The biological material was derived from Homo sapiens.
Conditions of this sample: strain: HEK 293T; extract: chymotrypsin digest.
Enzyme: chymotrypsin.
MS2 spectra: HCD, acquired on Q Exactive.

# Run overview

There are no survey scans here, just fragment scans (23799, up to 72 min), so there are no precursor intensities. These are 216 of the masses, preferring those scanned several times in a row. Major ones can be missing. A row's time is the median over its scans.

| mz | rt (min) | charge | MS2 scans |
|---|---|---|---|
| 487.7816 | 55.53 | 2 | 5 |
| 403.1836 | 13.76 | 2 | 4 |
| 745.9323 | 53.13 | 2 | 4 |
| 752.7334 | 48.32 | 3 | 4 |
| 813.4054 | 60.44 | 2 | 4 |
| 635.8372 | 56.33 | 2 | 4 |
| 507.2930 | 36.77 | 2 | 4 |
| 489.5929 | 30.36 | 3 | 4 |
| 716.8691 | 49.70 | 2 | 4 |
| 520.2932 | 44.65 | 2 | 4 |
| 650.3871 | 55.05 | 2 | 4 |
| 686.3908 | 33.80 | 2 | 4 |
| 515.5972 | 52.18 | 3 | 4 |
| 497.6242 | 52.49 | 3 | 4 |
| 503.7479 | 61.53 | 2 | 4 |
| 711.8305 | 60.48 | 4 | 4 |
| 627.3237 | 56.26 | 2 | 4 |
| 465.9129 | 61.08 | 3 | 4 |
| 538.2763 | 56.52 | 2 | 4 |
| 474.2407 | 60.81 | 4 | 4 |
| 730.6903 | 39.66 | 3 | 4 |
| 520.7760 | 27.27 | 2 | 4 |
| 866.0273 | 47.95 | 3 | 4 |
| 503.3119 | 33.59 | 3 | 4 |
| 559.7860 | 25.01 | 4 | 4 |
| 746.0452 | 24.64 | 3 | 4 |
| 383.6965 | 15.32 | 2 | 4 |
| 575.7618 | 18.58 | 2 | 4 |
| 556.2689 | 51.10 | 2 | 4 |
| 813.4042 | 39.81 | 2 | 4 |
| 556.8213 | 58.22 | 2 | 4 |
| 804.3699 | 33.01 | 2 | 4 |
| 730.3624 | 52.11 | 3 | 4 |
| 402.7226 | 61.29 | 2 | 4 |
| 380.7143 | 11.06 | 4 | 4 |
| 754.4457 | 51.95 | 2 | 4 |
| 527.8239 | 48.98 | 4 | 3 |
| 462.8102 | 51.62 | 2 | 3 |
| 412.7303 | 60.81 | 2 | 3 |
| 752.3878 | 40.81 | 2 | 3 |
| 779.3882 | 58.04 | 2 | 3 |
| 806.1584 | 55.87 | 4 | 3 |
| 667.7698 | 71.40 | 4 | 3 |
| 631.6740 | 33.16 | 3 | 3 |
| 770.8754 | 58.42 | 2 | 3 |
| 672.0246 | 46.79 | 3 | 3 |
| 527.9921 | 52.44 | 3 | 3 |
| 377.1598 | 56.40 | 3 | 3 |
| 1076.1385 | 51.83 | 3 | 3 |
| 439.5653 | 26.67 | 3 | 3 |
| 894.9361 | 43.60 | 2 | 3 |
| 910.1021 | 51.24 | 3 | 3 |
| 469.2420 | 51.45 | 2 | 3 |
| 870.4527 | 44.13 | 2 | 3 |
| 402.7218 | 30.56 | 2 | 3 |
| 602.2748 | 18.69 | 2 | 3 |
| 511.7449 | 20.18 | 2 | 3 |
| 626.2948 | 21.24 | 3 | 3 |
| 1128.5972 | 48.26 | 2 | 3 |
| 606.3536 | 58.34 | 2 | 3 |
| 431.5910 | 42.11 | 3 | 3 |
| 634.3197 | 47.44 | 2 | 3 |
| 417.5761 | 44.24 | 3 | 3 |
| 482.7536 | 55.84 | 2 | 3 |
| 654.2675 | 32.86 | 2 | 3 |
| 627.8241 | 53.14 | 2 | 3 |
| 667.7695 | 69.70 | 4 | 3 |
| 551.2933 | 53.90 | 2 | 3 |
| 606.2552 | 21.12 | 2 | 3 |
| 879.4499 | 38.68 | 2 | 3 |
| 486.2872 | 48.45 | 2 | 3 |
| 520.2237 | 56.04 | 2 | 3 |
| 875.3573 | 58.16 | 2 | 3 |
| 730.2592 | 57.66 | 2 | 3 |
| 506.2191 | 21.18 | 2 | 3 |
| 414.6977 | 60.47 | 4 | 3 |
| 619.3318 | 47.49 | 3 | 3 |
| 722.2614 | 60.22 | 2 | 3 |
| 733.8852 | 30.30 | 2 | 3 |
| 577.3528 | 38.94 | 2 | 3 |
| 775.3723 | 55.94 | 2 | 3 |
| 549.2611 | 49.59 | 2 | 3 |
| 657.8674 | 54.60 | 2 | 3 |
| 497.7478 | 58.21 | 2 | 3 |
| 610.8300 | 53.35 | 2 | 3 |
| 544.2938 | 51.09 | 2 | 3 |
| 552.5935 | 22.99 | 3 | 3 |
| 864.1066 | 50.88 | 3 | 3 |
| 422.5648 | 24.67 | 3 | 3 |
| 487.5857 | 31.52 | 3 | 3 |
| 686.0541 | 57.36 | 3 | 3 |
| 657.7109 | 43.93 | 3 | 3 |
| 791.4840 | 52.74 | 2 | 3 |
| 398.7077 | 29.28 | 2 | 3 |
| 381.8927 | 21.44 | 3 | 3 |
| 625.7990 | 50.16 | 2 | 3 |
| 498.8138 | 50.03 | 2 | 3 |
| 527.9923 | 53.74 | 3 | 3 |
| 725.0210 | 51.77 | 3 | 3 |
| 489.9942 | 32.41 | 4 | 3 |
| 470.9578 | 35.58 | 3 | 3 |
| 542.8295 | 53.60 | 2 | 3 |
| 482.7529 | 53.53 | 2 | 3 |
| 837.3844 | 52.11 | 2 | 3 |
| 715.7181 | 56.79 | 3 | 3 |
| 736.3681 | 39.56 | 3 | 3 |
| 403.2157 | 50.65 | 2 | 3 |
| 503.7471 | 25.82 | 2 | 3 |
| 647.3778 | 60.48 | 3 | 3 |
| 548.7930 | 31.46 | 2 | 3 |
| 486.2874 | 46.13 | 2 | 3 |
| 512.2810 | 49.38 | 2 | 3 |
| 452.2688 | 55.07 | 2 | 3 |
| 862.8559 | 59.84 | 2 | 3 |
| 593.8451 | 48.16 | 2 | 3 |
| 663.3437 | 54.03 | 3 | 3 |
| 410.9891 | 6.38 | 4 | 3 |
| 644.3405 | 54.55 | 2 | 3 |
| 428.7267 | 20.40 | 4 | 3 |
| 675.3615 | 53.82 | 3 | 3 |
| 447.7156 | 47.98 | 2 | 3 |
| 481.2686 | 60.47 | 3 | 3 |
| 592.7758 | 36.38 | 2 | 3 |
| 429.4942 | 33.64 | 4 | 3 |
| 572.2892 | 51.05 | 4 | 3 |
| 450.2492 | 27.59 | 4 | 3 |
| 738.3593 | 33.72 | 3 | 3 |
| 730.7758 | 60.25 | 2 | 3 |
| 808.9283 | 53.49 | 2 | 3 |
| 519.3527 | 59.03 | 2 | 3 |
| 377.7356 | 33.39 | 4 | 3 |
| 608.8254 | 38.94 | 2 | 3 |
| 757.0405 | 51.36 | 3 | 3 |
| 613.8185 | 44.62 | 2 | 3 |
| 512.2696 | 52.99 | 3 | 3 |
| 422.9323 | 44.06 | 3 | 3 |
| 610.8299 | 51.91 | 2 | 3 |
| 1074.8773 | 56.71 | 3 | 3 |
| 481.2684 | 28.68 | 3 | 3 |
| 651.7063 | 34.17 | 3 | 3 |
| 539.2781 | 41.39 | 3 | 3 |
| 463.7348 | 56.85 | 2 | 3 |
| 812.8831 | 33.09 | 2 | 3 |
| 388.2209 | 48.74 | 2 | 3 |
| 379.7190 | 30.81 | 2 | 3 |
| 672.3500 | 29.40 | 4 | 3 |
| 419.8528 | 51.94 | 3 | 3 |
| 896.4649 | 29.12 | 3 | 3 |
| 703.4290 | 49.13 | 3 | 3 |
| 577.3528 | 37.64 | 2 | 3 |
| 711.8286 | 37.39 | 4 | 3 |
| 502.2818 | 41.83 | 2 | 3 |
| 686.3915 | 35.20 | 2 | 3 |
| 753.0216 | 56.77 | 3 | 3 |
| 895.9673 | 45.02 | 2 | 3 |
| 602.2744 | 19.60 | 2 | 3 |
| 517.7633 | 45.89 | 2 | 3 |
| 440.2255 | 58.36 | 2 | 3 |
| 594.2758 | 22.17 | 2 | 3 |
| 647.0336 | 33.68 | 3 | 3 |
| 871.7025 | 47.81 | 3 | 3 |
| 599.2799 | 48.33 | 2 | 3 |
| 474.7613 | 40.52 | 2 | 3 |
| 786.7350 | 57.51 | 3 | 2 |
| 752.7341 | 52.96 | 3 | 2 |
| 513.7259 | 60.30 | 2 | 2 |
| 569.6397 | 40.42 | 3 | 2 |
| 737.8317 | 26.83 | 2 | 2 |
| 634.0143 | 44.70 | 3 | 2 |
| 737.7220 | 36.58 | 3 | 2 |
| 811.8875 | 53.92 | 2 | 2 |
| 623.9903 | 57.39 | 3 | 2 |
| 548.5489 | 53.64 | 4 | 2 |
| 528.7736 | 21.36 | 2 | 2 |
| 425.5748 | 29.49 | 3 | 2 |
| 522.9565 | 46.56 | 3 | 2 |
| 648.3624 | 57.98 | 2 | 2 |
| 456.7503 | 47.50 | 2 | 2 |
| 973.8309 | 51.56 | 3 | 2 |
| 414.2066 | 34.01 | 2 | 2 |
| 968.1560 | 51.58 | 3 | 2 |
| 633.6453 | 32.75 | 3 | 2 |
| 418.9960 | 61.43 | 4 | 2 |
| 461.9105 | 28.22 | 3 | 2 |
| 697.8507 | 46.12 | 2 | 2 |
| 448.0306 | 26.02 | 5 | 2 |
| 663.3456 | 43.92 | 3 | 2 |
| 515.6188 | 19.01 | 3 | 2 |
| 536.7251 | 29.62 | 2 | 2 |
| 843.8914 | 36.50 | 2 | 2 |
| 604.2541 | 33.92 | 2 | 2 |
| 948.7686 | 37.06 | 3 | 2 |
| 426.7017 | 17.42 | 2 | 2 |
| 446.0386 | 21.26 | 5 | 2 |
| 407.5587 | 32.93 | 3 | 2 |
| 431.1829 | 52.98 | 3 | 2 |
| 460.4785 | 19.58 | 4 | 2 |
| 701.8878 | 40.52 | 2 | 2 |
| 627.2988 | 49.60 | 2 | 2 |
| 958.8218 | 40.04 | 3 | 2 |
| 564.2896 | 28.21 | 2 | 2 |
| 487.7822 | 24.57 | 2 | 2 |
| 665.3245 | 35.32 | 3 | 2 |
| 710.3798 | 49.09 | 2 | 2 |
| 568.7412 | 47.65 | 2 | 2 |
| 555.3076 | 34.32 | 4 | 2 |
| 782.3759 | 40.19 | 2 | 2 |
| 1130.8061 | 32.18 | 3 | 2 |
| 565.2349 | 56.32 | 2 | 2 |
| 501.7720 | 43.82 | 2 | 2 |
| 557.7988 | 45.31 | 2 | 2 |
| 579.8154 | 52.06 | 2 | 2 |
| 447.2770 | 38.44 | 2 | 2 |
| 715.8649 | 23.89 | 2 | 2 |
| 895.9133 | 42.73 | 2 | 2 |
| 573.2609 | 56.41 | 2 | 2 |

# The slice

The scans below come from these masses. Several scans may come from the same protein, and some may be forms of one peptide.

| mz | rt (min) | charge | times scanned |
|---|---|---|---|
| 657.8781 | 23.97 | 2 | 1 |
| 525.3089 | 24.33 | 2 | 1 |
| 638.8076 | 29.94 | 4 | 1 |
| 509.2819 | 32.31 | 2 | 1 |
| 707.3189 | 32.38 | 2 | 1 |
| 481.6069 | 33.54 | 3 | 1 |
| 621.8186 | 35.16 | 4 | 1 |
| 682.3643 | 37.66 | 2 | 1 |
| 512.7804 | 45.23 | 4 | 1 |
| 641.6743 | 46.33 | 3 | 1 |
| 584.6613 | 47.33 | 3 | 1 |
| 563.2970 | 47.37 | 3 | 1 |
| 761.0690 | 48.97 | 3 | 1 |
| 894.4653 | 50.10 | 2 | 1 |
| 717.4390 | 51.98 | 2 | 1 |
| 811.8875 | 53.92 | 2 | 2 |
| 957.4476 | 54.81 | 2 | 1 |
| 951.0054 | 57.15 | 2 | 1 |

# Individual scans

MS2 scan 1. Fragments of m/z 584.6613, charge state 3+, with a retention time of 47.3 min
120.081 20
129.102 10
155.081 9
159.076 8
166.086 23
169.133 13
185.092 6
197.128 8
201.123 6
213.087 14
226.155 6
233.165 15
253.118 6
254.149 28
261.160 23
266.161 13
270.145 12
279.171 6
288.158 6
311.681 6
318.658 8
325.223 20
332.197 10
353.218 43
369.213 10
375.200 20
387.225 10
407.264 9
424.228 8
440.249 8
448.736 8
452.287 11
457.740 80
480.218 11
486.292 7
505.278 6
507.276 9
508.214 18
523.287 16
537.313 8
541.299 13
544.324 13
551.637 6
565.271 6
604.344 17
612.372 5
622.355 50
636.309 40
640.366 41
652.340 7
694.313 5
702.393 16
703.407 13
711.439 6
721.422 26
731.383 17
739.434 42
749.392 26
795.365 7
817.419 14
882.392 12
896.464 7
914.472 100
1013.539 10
Possible identities: {"VPGVVSTVVPDSAHKLF": 0.95}
Source protein: Splicing factor U2AF 65 kDa subunit (U2AF2, P26368)
Fragment annotation: y_8 914.472 | y_8 2+ 457.740 | b_7-H2O 622.355 | b_4 353.218 | b_8 739.434 | b_7 640.366 | int PDSAHK 636.309 | b_3 254.149 | b_8-H2O 721.422 | y_1 166.086 | y_2-H2O 261.160 | a_4 325.223 | imm F 120.081 | int PDSAH 508.214 | y_6 702.393 | int PD 213.087 | y_7 817.419 | y_4 544.324 | a_2 169.133 | int PGVVST 541.299 | int HK 266.161 | b_5 452.287 | y_9 1013.539 | int VVST 387.225 | y_3 407.264 | int PG 155.081 | y_9 2+ 507.276 | b_2 197.128 | y_8-H2O 2+ 448.736 | int SA 159.076 | int SAHK 424.228 | int PGVVS 440.249 | y_8-H2O 896.464 | y_2 279.171 | a_3 226.155 | int PD-CO 185.092 | a_8 711.439 | int TV 201.123 | y_16 3+ 551.637 | a_7 612.372

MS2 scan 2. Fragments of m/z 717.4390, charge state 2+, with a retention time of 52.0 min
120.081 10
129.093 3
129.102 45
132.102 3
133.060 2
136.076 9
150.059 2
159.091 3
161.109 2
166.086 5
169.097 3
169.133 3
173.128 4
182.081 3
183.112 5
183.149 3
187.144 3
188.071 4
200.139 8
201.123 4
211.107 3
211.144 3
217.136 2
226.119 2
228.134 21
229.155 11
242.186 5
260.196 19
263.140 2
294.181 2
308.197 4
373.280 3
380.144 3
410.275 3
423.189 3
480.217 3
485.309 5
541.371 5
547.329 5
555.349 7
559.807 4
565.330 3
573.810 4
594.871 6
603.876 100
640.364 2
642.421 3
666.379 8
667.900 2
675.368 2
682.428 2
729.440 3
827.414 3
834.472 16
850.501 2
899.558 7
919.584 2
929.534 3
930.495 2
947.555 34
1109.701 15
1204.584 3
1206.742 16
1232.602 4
Possible identities: {"INPPIGTVTPALKL": 0.99}
Source protein: Polymerase delta-interacting protein 3 (POLDIP3, Q9BY77)
Fragment annotation: y_12 2+ 603.876 | b_2 228.134 | y_2 260.196 | y_12 1206.742 | y_11 1109.701 | a_2 200.139 | y_9 899.558 | y_11 2+ 555.349 | y_12-H2O 2+ 594.871 | y_2-H2O 242.186 | int TV-H2O 183.112 | y_5 541.371 | int TV-CO 173.128 | int PPI 308.197 | int TV 201.123 | int PI-CO 183.149 | int PALK 410.275 | y_1 132.102 | int PI 211.144 | y_6 642.421 | b_2-NH3 211.107 | int PA 169.097 | y_3 373.280

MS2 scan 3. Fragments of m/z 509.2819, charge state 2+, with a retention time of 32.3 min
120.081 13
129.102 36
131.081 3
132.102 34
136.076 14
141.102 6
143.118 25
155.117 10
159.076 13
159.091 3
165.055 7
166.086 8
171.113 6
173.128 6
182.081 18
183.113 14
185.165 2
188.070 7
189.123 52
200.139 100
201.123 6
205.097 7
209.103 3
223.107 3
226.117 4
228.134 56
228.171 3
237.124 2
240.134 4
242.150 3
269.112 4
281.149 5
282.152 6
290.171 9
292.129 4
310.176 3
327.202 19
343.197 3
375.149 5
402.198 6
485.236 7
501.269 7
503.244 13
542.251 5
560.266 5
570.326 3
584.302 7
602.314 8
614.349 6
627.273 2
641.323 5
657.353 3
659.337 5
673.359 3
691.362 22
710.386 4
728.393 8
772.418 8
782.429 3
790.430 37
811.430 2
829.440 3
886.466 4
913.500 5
Possible identities: {"NLVKDSATGL": 0.99}
Source protein: Splicing factor U2AF 65 kDa subunit (U2AF2, P26368)
Fragment annotation: a_2 200.139 | b_2 228.134 | y_2 189.123 | y_8 790.430 | y_1 132.102 | y_7 691.362 | b_3 327.202 | int SA 159.076 | y_3 290.171 | y_8-H2O 772.418 | b_7 728.393 | int KDSA 402.198 | y_2-H2O 171.113 | int DSAT 375.149 | b_9 886.466 | b_7-H2O 710.386 | int VK 228.171 | int SA-CO 131.081 | y_4-H2O 343.197 | b_8 829.440 | b_3-NH3 310.176 | b_5 570.326 | b_6 657.353 | b_8-H2O 811.430

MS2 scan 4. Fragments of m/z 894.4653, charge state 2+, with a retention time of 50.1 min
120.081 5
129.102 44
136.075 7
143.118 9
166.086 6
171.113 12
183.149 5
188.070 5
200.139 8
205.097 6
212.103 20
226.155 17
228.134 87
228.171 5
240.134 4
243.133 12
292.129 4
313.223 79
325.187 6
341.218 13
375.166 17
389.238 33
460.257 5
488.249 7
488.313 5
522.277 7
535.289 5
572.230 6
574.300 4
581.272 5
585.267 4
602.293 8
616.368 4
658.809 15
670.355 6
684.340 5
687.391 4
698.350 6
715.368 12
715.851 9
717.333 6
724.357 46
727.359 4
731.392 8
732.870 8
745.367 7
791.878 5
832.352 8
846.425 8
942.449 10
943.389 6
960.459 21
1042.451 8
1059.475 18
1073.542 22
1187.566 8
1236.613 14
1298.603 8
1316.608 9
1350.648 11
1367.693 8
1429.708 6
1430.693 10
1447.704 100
Possible identities: {"IGGLPNYLNDDQVKEL": 0.99}
Source protein: Splicing factor U2AF 65 kDa subunit (U2AF2, P26368)
Fragment annotation: y_12 1447.704 | b_3 228.134 | a_4 313.223 | y_12 2+ 724.357 | y_3 389.238 | y_9 1073.542 | y_8 960.459 | int PN 212.103 | int PNY 375.166 | y_10 1236.613 | b_4 341.218 | y_2-H2O 243.133 | b_2 171.113 | b_7 715.368 | y_11 1350.648 | y_12-NH3 1430.693 | y_8-H2O 942.449 | a_2 143.118 | y_12-NH3 2+ 715.851 | y_6 731.392 | y_7 846.425 | a_3 200.139 | int PNYLN 602.293 | int LPNY 488.249 | imm Y 136.075 | b_7-NH3 698.350 | y_12-H2O 1429.708 | int LPN 325.187 | int VK 228.171 | b_6-NH3 535.289 | y_4 488.313 | y_5 616.368

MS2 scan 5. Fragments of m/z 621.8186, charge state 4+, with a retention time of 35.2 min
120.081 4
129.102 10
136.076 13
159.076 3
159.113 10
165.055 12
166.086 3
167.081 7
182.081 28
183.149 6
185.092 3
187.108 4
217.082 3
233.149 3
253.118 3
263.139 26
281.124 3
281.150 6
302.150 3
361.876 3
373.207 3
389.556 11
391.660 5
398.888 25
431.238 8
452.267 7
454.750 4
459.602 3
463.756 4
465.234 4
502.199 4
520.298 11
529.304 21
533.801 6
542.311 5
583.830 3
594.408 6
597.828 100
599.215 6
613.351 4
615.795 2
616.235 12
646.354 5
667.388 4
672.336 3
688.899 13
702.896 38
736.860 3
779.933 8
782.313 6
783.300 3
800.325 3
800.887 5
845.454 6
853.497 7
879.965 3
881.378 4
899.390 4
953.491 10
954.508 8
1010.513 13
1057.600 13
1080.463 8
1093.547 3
Possible identities: {"KIRRPHDYQPLPGMSENPSVY": 0.99}
Source protein: Splicing factor U2AF 65 kDa subunit (U2AF2, P26368)
Fragment annotation: b_9 2+ 597.828 | b_11 2+ 702.896 | y_1 182.081 | y_2-H2O 263.139 | b_9 3+ 398.888 | b_17 2+ 1010.513 | imm Y 136.076 | int PGMSEN 616.235 | int SV-CO 159.113 | b_16 2+ 953.491 | b_10 3+ 431.238 | y_10 1080.463 | b_13 2+ 779.933 | int PS-H2O 167.081 | b_7 2+ 452.267 | b_14 2+ 845.454 | y_2 281.150 | b_8 2+ 533.801 | b_10 2+ 646.354 | int SV 187.108 | int PGMSE 502.199 | y_4 465.234 | b_15-H2O 2+ 879.965 | b_19-H2O 2+ 1093.547 | int PS 185.092 | int SE 217.082

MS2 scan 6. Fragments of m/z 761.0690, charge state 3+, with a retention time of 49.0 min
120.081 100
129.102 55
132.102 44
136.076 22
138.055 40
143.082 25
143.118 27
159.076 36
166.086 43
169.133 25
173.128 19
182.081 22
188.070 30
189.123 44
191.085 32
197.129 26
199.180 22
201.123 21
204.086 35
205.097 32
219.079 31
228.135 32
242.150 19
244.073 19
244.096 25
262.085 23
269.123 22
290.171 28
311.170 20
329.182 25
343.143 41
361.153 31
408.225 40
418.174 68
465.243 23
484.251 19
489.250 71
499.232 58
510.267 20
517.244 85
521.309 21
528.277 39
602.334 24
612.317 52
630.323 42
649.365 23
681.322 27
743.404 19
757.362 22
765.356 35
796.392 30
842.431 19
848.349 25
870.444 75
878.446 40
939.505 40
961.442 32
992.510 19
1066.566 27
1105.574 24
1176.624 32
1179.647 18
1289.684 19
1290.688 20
Possible identities: {"GGLTQAPGNPVLAVQINQDKNF": 0.90}
Source protein: Splicing factor U2AF 65 kDa subunit (U2AF2, P26368)
Fragment annotation: imm F 120.081 | y_1 166.086 | y_3 408.225 | y_7 878.446 | b_6 528.277 | y_6 765.356 | b_3 228.135 | b_13 1176.624 | b_9 796.392 | b_4 329.182 | y_9 1105.574 | int PGNPV 465.243 | int PGN 269.123 | y_11 isotope 1290.688 | b_6-H2O 510.267 | b_4-H2O 311.170 | b_11 992.510 | y_11 1289.684 | y_13 2+ 743.404 | int QINQ 484.251

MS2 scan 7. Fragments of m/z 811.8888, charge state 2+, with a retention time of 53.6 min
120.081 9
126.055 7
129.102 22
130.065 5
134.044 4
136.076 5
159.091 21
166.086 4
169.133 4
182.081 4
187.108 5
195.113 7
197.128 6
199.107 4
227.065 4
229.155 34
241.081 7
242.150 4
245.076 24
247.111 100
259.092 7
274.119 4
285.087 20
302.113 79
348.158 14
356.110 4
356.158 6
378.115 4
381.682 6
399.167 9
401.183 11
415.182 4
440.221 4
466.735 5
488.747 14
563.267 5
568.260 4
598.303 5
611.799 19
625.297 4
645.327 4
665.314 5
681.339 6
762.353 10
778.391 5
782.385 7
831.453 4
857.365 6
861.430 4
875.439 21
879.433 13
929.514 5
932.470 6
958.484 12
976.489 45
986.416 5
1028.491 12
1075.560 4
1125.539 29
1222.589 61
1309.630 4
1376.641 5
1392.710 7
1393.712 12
Possible identities: {"WDVPPPGFEHITPM": 0.99}
Source protein: Splicing factor U2AF 65 kDa subunit (U2AF2, P26368)
Fragment annotation: y_2 247.111 | b_2 302.113 | y_11 1222.589 | y_10 1125.539 | imm W 159.091 | y_11 2+ 611.799 | y_3 348.158 | y_9 1028.491 | b_3 401.183 | imm F 120.081 | int PP 195.113 | int VP 197.128 | int PGFEHI 681.339 | y_10 2+ 563.267 | y_5 598.303 | int PPPGFE 625.297 | a_2 274.119 | int TP 199.107 | int VP-CO 169.133

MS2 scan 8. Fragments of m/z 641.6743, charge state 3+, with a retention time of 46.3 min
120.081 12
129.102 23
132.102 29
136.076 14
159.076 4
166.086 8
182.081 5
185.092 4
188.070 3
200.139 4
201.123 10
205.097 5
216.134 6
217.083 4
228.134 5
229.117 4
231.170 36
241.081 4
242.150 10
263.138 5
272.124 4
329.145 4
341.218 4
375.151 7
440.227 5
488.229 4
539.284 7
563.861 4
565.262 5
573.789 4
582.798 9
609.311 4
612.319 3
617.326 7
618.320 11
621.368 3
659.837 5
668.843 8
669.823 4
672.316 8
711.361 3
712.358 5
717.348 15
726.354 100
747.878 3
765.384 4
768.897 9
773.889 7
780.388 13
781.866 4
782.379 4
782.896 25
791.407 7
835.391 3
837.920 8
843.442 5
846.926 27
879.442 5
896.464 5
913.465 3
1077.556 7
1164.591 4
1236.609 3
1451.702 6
Possible identities: {"SKKTGDYPSLSATDIQVL": 0.99}
Source protein: RNA-binding protein NOB1 (NOB1, Q9ULX3)
Fragment annotation: b_14 2+ 726.354 | y_2 231.170 | y_1 132.102 | b_16 2+ 846.926 | b_15 2+ 782.896 | b_14-H2O 2+ 717.348 | imm Y 136.076 | b_7 780.388 | b_12 2+ 618.320 | int SL 201.123 | int IQ 242.150 | b_11 2+ 582.798 | b_16-H2O 2+ 837.920 | b_13 2+ 668.843 | b_10 1077.556 | b_6 617.326 | b_15-H2O 2+ 773.889 | b_10 2+ 539.284 | int SATD 375.151 | b_14 1451.702 | b_2 216.134 | b_13-H2O 2+ 659.837 | int QV 228.134 | b_17 2+ 896.464 | int TD 217.083 | int PS 185.092 | b_11-H2O 2+ 573.789 | b_12-H2O 2+ 609.311 | int QV-CO 200.139 | y_3-H2O 341.218 | b_11 1164.591 | int TG 159.076 | int DI 229.117

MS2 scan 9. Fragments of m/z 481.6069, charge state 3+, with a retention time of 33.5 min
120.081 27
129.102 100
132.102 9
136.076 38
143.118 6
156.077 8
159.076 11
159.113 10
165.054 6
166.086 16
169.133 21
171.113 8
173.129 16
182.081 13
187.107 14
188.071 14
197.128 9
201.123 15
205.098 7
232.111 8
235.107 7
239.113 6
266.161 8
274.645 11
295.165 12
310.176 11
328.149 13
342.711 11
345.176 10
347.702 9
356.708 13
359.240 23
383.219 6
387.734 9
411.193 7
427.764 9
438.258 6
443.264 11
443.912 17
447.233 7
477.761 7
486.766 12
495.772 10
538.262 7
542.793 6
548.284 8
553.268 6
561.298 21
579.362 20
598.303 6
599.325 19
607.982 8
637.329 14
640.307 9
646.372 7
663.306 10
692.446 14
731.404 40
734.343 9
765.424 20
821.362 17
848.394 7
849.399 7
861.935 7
Possible identities: {"DARQKIGLSDARL": 0.90}
Source protein: Polymerase delta-interacting protein 3 (POLDIP3, Q9BY77)
Fragment annotation: y_7 731.404 | y_3 359.240 | y_5 561.298 | b_5 599.325 | b_6 2+ 356.708 | y_12 3+ 443.264 | a_2 159.076 | b_6-H2O 2+ 347.702 | y_1 132.102 | b_10 2+ 542.793

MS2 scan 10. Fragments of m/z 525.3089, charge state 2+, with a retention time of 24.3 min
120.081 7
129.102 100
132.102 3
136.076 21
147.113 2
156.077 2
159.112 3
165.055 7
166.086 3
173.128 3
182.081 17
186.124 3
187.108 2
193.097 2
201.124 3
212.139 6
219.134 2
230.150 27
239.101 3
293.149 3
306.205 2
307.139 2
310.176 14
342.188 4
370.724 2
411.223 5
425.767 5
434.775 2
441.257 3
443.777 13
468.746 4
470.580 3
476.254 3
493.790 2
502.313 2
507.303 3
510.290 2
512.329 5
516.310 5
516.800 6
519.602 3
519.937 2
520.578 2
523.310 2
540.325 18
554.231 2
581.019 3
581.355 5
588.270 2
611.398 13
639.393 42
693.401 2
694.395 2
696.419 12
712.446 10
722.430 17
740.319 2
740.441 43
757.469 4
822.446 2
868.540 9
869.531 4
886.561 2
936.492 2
Possible identities: {"ANRVVVTKY": 0.99}
Source protein: Splicing factor U2AF 65 kDa subunit (U2AF2, P26368)
Fragment annotation: b_7 740.441 | b_6 639.393 | int TK 230.150 | imm Y 136.076 | b_5 540.325 | b_7-H2O 722.430 | y_1 182.081 | y_2 310.176 | a_6 611.398 | a_7 712.446 | b_8 868.540 | p-NH3 2+ 516.800 | int TK-H2O 212.139 | b_8-H2O 2+ 425.767 | y_3 411.223 | a_5 512.329 | b_3 342.188 | b_4 441.257 | y_2-NH3 293.149 | int VT-CO 173.128 | int VT 201.124 | b_7 2+ 370.724 | y_4 510.290 | b_8 2+ 434.775

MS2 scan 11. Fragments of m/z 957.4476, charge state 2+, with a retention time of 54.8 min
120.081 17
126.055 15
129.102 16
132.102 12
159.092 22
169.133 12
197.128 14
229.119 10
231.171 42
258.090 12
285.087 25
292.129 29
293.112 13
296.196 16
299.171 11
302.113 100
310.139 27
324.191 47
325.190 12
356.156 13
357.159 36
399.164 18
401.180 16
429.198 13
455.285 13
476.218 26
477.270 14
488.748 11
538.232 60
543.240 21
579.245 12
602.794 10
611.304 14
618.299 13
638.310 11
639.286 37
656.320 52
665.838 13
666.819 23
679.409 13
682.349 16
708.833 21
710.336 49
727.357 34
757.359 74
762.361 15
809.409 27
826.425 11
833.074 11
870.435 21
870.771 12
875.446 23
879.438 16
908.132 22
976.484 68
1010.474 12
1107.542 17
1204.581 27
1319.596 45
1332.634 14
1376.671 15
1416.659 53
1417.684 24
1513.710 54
Against scan 7, the neutral mass is about 291.12 Da heavier. Recurring here: scan 7's b_2 and b_3. Shifted by that mass, divided by the ion's charge: that scan's y_2 to 538.232 (y_4 here), y_9 to 1319.596 (y_11 here), y_10 to 1416.659 (y_12 here), y_10 2+ to 708.833 (y_12 2+ here), y_11 to 1513.710 (y_13 here).
Possible identities: {"WDVPPPGFEHITPMQY": 0.90}
Source protein: Splicing factor U2AF 65 kDa subunit (U2AF2, P26368)
Fragment annotation: b_2 302.113 | y_13 2+ 757.359 | y_4 538.232 | y_13 1513.710 | y_12 1416.659 | y_11 1319.596 | int PMQ 357.159 | y_2-H2O 292.129 | y_2 310.139 | imm W 159.092 | y_12 2+ 708.833 | imm F 120.081 | b_3 401.180 | b_12 1376.671 | y_2-NH3 293.112 | b_11 2+ 638.310

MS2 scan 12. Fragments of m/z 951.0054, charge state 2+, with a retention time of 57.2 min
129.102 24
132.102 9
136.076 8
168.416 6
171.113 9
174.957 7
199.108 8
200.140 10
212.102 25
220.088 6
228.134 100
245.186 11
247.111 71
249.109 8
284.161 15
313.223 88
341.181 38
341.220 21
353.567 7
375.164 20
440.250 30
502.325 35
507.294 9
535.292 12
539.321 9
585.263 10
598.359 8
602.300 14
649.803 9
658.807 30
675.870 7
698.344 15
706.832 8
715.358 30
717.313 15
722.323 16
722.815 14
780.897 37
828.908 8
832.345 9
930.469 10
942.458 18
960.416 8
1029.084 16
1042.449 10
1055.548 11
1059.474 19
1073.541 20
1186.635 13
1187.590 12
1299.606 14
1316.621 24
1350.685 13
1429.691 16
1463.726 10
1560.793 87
Compared with scan 4, this peptide measures about 113.08 Da heavier. Recurring here: that scan's b_2, b_3 and b_4. Shifted by that mass: scan 4's y_3 to 502.325 (y_4 here), y_8 to 1073.541 (y_9 here), y_9 to 1186.635 (y_10 here), y_11 to 1463.726 (y_12 here), y_12 to 1560.793 (y_13 here).
Possible identities: {"IGGLPNYLNDDQVKELL": 0.99}
Source protein: Splicing factor U2AF 65 kDa subunit (U2AF2, P26368)
Fragment annotation: b_3 228.134 | a_4 313.223 | y_13 1560.793 | y_13 2+ 780.897 | y_4 502.325 | b_4 341.220 | int PNY 375.164 | y_9 1073.541 | b_7-NH3 698.344 | y_10 1186.635 | b_6-NH3 535.292 | y_9-H2O 1055.548 | y_2 245.186 | y_12 1463.726 | a_3 200.140 | b_2 171.113 | y_1 132.102 | b_15 2+ 828.908 | imm Y 136.076

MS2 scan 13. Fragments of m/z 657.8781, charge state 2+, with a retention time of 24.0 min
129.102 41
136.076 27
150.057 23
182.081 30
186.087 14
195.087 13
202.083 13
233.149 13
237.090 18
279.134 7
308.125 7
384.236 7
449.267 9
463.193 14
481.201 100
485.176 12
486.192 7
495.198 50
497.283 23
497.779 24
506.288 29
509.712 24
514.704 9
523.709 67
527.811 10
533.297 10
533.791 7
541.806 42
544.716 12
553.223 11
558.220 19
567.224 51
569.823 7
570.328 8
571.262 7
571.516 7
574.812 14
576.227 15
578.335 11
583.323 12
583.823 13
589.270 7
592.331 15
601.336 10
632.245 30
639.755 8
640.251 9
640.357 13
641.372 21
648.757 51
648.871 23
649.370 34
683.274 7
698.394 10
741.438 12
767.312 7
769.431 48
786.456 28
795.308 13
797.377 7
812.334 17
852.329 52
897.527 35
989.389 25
Possible identities: {"VQRASVGAKNATL": 0.99}
Source protein: Splicing factor U2AF 65 kDa subunit (U2AF2, P26368)
Fragment annotation: b_8 769.431 | b_11 2+ 541.806 | b_9 897.527 | p-NH3 2+ 649.370 | b_10 2+ 506.288 | b_10-NH3 2+ 497.779 | p-H2O 2+ 648.871 | b_10-H2O 2+ 497.283 | b_6 641.372 | b_12 2+ 592.331 | b_12-NH3 2+ 583.823 | y_2 233.149 | b_12-H2O 2+ 583.323 | a_8 741.438 | b_11-NH3 2+ 533.297 | b_7 698.394 | b_9 2+ 449.267 | b_3 384.236
Probable co-eluting peptide: GGMDRDYGHGSY, 2+, precursor 657.76. Ions: y_1 182.081 | y_4 463.193 | b_6 632.245 | y_6 683.274 | b_7 795.308 | b_8 852.329 | b_9 989.389

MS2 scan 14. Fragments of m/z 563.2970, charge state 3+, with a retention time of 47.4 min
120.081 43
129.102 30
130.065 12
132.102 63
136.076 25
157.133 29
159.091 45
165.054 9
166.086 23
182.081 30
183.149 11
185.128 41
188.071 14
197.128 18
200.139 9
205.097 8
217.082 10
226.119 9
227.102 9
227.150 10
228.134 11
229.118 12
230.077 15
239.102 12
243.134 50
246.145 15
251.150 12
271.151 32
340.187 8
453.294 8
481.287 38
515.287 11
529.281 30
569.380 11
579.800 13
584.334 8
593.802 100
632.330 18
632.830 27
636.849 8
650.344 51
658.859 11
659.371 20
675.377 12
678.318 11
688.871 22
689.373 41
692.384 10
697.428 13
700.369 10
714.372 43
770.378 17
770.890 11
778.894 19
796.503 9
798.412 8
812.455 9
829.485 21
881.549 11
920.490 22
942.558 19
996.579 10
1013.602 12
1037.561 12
Possible identities: {"RNPLPNIDHELQEL": 0.99}
Source protein: RNA-binding protein NOB1 (NOB1, Q9ULX3)
Fragment annotation: b_10 2+ 593.802 | y_1 132.102 | b_11 2+ 650.344 | y_2-H2O 243.134 | b_12 2+ 714.372 | b_4 481.287 | b_2 271.151 | b_9 2+ 529.281 | b_8 920.490 | b_13 2+ 778.894 | b_13-NH3 2+ 770.378 | b_6 692.384 | y_12-H2O 2+ 700.369 | a_4 453.294

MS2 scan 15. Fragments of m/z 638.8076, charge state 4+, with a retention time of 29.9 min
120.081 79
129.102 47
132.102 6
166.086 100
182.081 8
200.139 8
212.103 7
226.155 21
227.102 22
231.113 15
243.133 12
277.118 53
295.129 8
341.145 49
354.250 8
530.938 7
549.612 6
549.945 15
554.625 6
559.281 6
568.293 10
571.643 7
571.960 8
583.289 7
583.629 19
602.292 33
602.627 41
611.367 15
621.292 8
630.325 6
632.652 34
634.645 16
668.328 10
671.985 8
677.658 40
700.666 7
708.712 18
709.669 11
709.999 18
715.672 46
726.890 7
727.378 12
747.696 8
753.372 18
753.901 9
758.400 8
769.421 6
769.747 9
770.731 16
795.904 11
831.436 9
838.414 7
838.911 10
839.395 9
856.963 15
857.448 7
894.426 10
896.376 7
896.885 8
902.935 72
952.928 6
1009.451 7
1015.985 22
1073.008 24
Possible identities: {"KPKPPQETEKGHSAC[+57.0215]EPENLEF": 0.90}
Source protein: RNA-binding protein NOB1 (NOB1, Q9ULX3)
Fragment annotation: y_1 166.086 | imm F 120.081 | b_16 2+ 902.935 | y_2-H2O 277.118 | int PEN 341.145 | b_19 3+ 715.672 | b_16 3+ isotope 602.627 | b_18 3+ 677.658 | b_16 3+ 602.292 | b_19 2+ 1073.008 | b_18 2+ 1015.985 | int EP 227.102 | b_2 226.155 | b_20 3+ 753.372 | b_17 3+ 634.645 | int LE 243.133 | b_16-NH3 2+ 894.426 | b_15 2+ isotope 838.911 | b_3 354.250 | y_2 295.129 | b_14 2+ 758.400 | b_15 2+ 838.414 | b_15 3+ 559.281

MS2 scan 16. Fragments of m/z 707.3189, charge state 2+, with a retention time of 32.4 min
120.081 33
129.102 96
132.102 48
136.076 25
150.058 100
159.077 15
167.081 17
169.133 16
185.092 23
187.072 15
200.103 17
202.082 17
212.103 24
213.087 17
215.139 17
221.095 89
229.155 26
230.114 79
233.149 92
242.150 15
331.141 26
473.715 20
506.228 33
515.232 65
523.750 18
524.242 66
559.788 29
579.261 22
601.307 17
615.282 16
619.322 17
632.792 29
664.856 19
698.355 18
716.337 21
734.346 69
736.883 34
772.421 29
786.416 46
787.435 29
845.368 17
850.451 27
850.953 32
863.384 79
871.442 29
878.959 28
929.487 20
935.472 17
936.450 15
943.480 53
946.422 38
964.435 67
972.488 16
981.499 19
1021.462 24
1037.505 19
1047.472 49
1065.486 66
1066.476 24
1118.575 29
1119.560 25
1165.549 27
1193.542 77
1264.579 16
Possible identities: {"EFRSVDETTQAM": 0.99}
Source protein: Splicing factor U2AF 65 kDa subunit (U2AF2, P26368)
Fragment annotation: y_1 150.058 | y_2 221.095 | b_7 863.384 | b_10 1193.542 | b_6 734.346 | b_8 964.435 | b_9-H2O 2+ 524.242 | b_9 1065.486 | b_9-H2O 1047.472 | b_8-H2O 946.422 | imm F 120.081 | b_11 2+ 632.792 | a_10 1165.549 | y_3-H2O 331.141 | b_6-H2O 716.337 | b_8-H2O 2+ 473.715 | b_5 619.322 | b_5-H2O 601.307 | b_11 1264.579

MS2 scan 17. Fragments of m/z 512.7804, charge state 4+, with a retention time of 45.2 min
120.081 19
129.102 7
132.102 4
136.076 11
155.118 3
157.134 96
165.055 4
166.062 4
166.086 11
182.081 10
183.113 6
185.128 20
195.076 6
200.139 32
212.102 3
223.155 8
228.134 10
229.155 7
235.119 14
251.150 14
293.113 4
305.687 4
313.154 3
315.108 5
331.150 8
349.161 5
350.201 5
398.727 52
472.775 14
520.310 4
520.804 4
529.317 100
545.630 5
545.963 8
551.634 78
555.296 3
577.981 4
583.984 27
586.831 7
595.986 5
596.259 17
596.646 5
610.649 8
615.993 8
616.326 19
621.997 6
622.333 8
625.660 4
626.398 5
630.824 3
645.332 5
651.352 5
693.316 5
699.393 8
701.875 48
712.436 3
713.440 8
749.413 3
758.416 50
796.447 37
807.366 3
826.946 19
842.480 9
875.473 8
Possible identities: {"AINPHLTEDQRFPQLRL": 0.99}
Source protein: RNA-binding protein NOB1 (NOB1, Q9ULX3)
Fragment annotation: y_8 2+ 529.317 | a_2 157.134 | y_13 3+ 551.634 | y_12 2+ 758.416 | y_11 2+ 701.875 | int IN-CO 200.139 | y_14 3+ 583.984 | b_2 185.128 | y_13 2+ 826.946 | imm F 120.081 | int PH 235.119 | int HL 251.150 | int IN 228.134 | y_15 3+ isotope 622.333 | int HL-CO 223.155 | y_14 2+ 875.473 | y_9 2+ 586.831 | y_15 3+ 621.997 | int PHLTED 693.316 | y_10 2+ 651.352 | int NPH 349.161 | y_5 626.398 | y_8-NH3 2+ 520.804 | y_1 132.102 | y_12-H2O 2+ 749.413 | int NP 212.102

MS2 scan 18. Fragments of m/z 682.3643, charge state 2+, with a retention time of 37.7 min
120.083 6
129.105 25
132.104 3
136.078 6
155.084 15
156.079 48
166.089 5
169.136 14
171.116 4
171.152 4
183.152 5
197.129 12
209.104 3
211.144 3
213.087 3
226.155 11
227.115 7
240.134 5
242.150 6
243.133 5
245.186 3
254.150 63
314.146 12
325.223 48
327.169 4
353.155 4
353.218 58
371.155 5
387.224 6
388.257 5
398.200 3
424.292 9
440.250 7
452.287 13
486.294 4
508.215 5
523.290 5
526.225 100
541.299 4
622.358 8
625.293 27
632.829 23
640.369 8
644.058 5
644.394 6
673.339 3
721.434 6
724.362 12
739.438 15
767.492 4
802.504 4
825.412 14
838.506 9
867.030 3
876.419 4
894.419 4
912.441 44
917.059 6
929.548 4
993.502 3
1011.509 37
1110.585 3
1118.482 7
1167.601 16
Compared with scan 1, the neutral mass is about 388.25 Da lighter. Recurring here: scan 1's b_2, b_3, b_4, b_5, b_7 and b_8. Shifted by that mass: that scan's y_4 to 156.079 (y_1 here), y_6 to 314.146 (y_3 here), y_8 to 526.225 (y_5 here), y_9 to 625.293 (y_6 here).
Possible identities: {"VPGVVSTVVPDSAH": 0.99}
Source protein: Splicing factor U2AF 65 kDa subunit (U2AF2, P26368)
Fragment annotation: y_5 526.225 | b_3 254.150 | b_4 353.218 | a_4 325.223 | y_1 156.079 | y_9 912.441 | y_10 1011.509 | y_6 625.293 | y_13 2+ 632.829 | y_12 1167.601 | b_8 739.438 | a_2 169.136 | y_8 825.412 | b_5 452.287 | y_3 314.146 | y_7 724.362 | b_2 197.129 | a_3 226.155 | a_5 424.292 | b_9 838.506 | b_7-H2O 622.358 | b_7 640.369 | int PGVVS 440.250 | y_2 227.115 | int VVST 387.224 | int PDSA 371.155 | y_5-H2O 508.215 | int PGVVST 541.299 | int PD 213.087 | y_2-H2O 209.104 | y_11 1110.585 | y_10-H2O 993.502

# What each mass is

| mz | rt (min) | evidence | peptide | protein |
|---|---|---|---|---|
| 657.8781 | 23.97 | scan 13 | VQRASVGAKNATL | U2AF2 |
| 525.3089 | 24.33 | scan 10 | ANRVVVTKY | U2AF2 |
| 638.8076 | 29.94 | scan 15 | KPKPPQETEKGHSAC[+57.0215]EPENLEF | NOB1 |
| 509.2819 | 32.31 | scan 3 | NLVKDSATGL | U2AF2 |
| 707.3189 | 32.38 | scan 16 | EFRSVDETTQAM | U2AF2 |
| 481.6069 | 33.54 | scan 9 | DARQKIGLSDARL | POLDIP3 |
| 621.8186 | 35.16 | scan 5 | KIRRPHDYQPLPGMSENPSVY | U2AF2 |
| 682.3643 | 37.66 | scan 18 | VPGVVSTVVPDSAH | U2AF2 |
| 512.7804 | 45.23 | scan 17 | AINPHLTEDQRFPQLRL | NOB1 |
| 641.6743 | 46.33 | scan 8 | SKKTGDYPSLSATDIQVL | NOB1 |
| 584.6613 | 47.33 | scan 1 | VPGVVSTVVPDSAHKLF | U2AF2 |
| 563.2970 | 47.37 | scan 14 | RNPLPNIDHELQEL | NOB1 |
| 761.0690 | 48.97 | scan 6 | GGLTQAPGNPVLAVQINQDKNF | U2AF2 |
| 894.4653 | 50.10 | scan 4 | IGGLPNYLNDDQVKEL | U2AF2 |
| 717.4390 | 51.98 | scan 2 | INPPIGTVTPALKL | POLDIP3 |
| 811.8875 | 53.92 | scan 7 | WDVPPPGFEHITPM | U2AF2 |
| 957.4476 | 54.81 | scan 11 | WDVPPPGFEHITPMQY | U2AF2 |
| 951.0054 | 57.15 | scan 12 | IGGLPNYLNDDQVKELL | U2AF2 |

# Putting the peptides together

- Scans 1, 3, 4, 5, 6, 7, 10, 11, 12, 13, 16 and 18: 12 peptides of Splicing factor U2AF 65 kDa subunit (U2AF2, P26368). These scans cover residues 92-107, 176-197, 201-212, 225-279, 289-298, 332-344 and 455-463 of its 475 residues.
- Scans 2 and 9: 2 peptides of Polymerase delta-interacting protein 3 (POLDIP3, Q9BY77). These scans cover residues 55-67 and 132-145 of its 421 residues.
- Scans 8, 14, 15 and 17: 4 peptides of RNA-binding protein NOB1 (NOB1, Q9ULX3). These scans cover residues 70-87, 133-154, 161-174 and 335-351 of its 412 residues.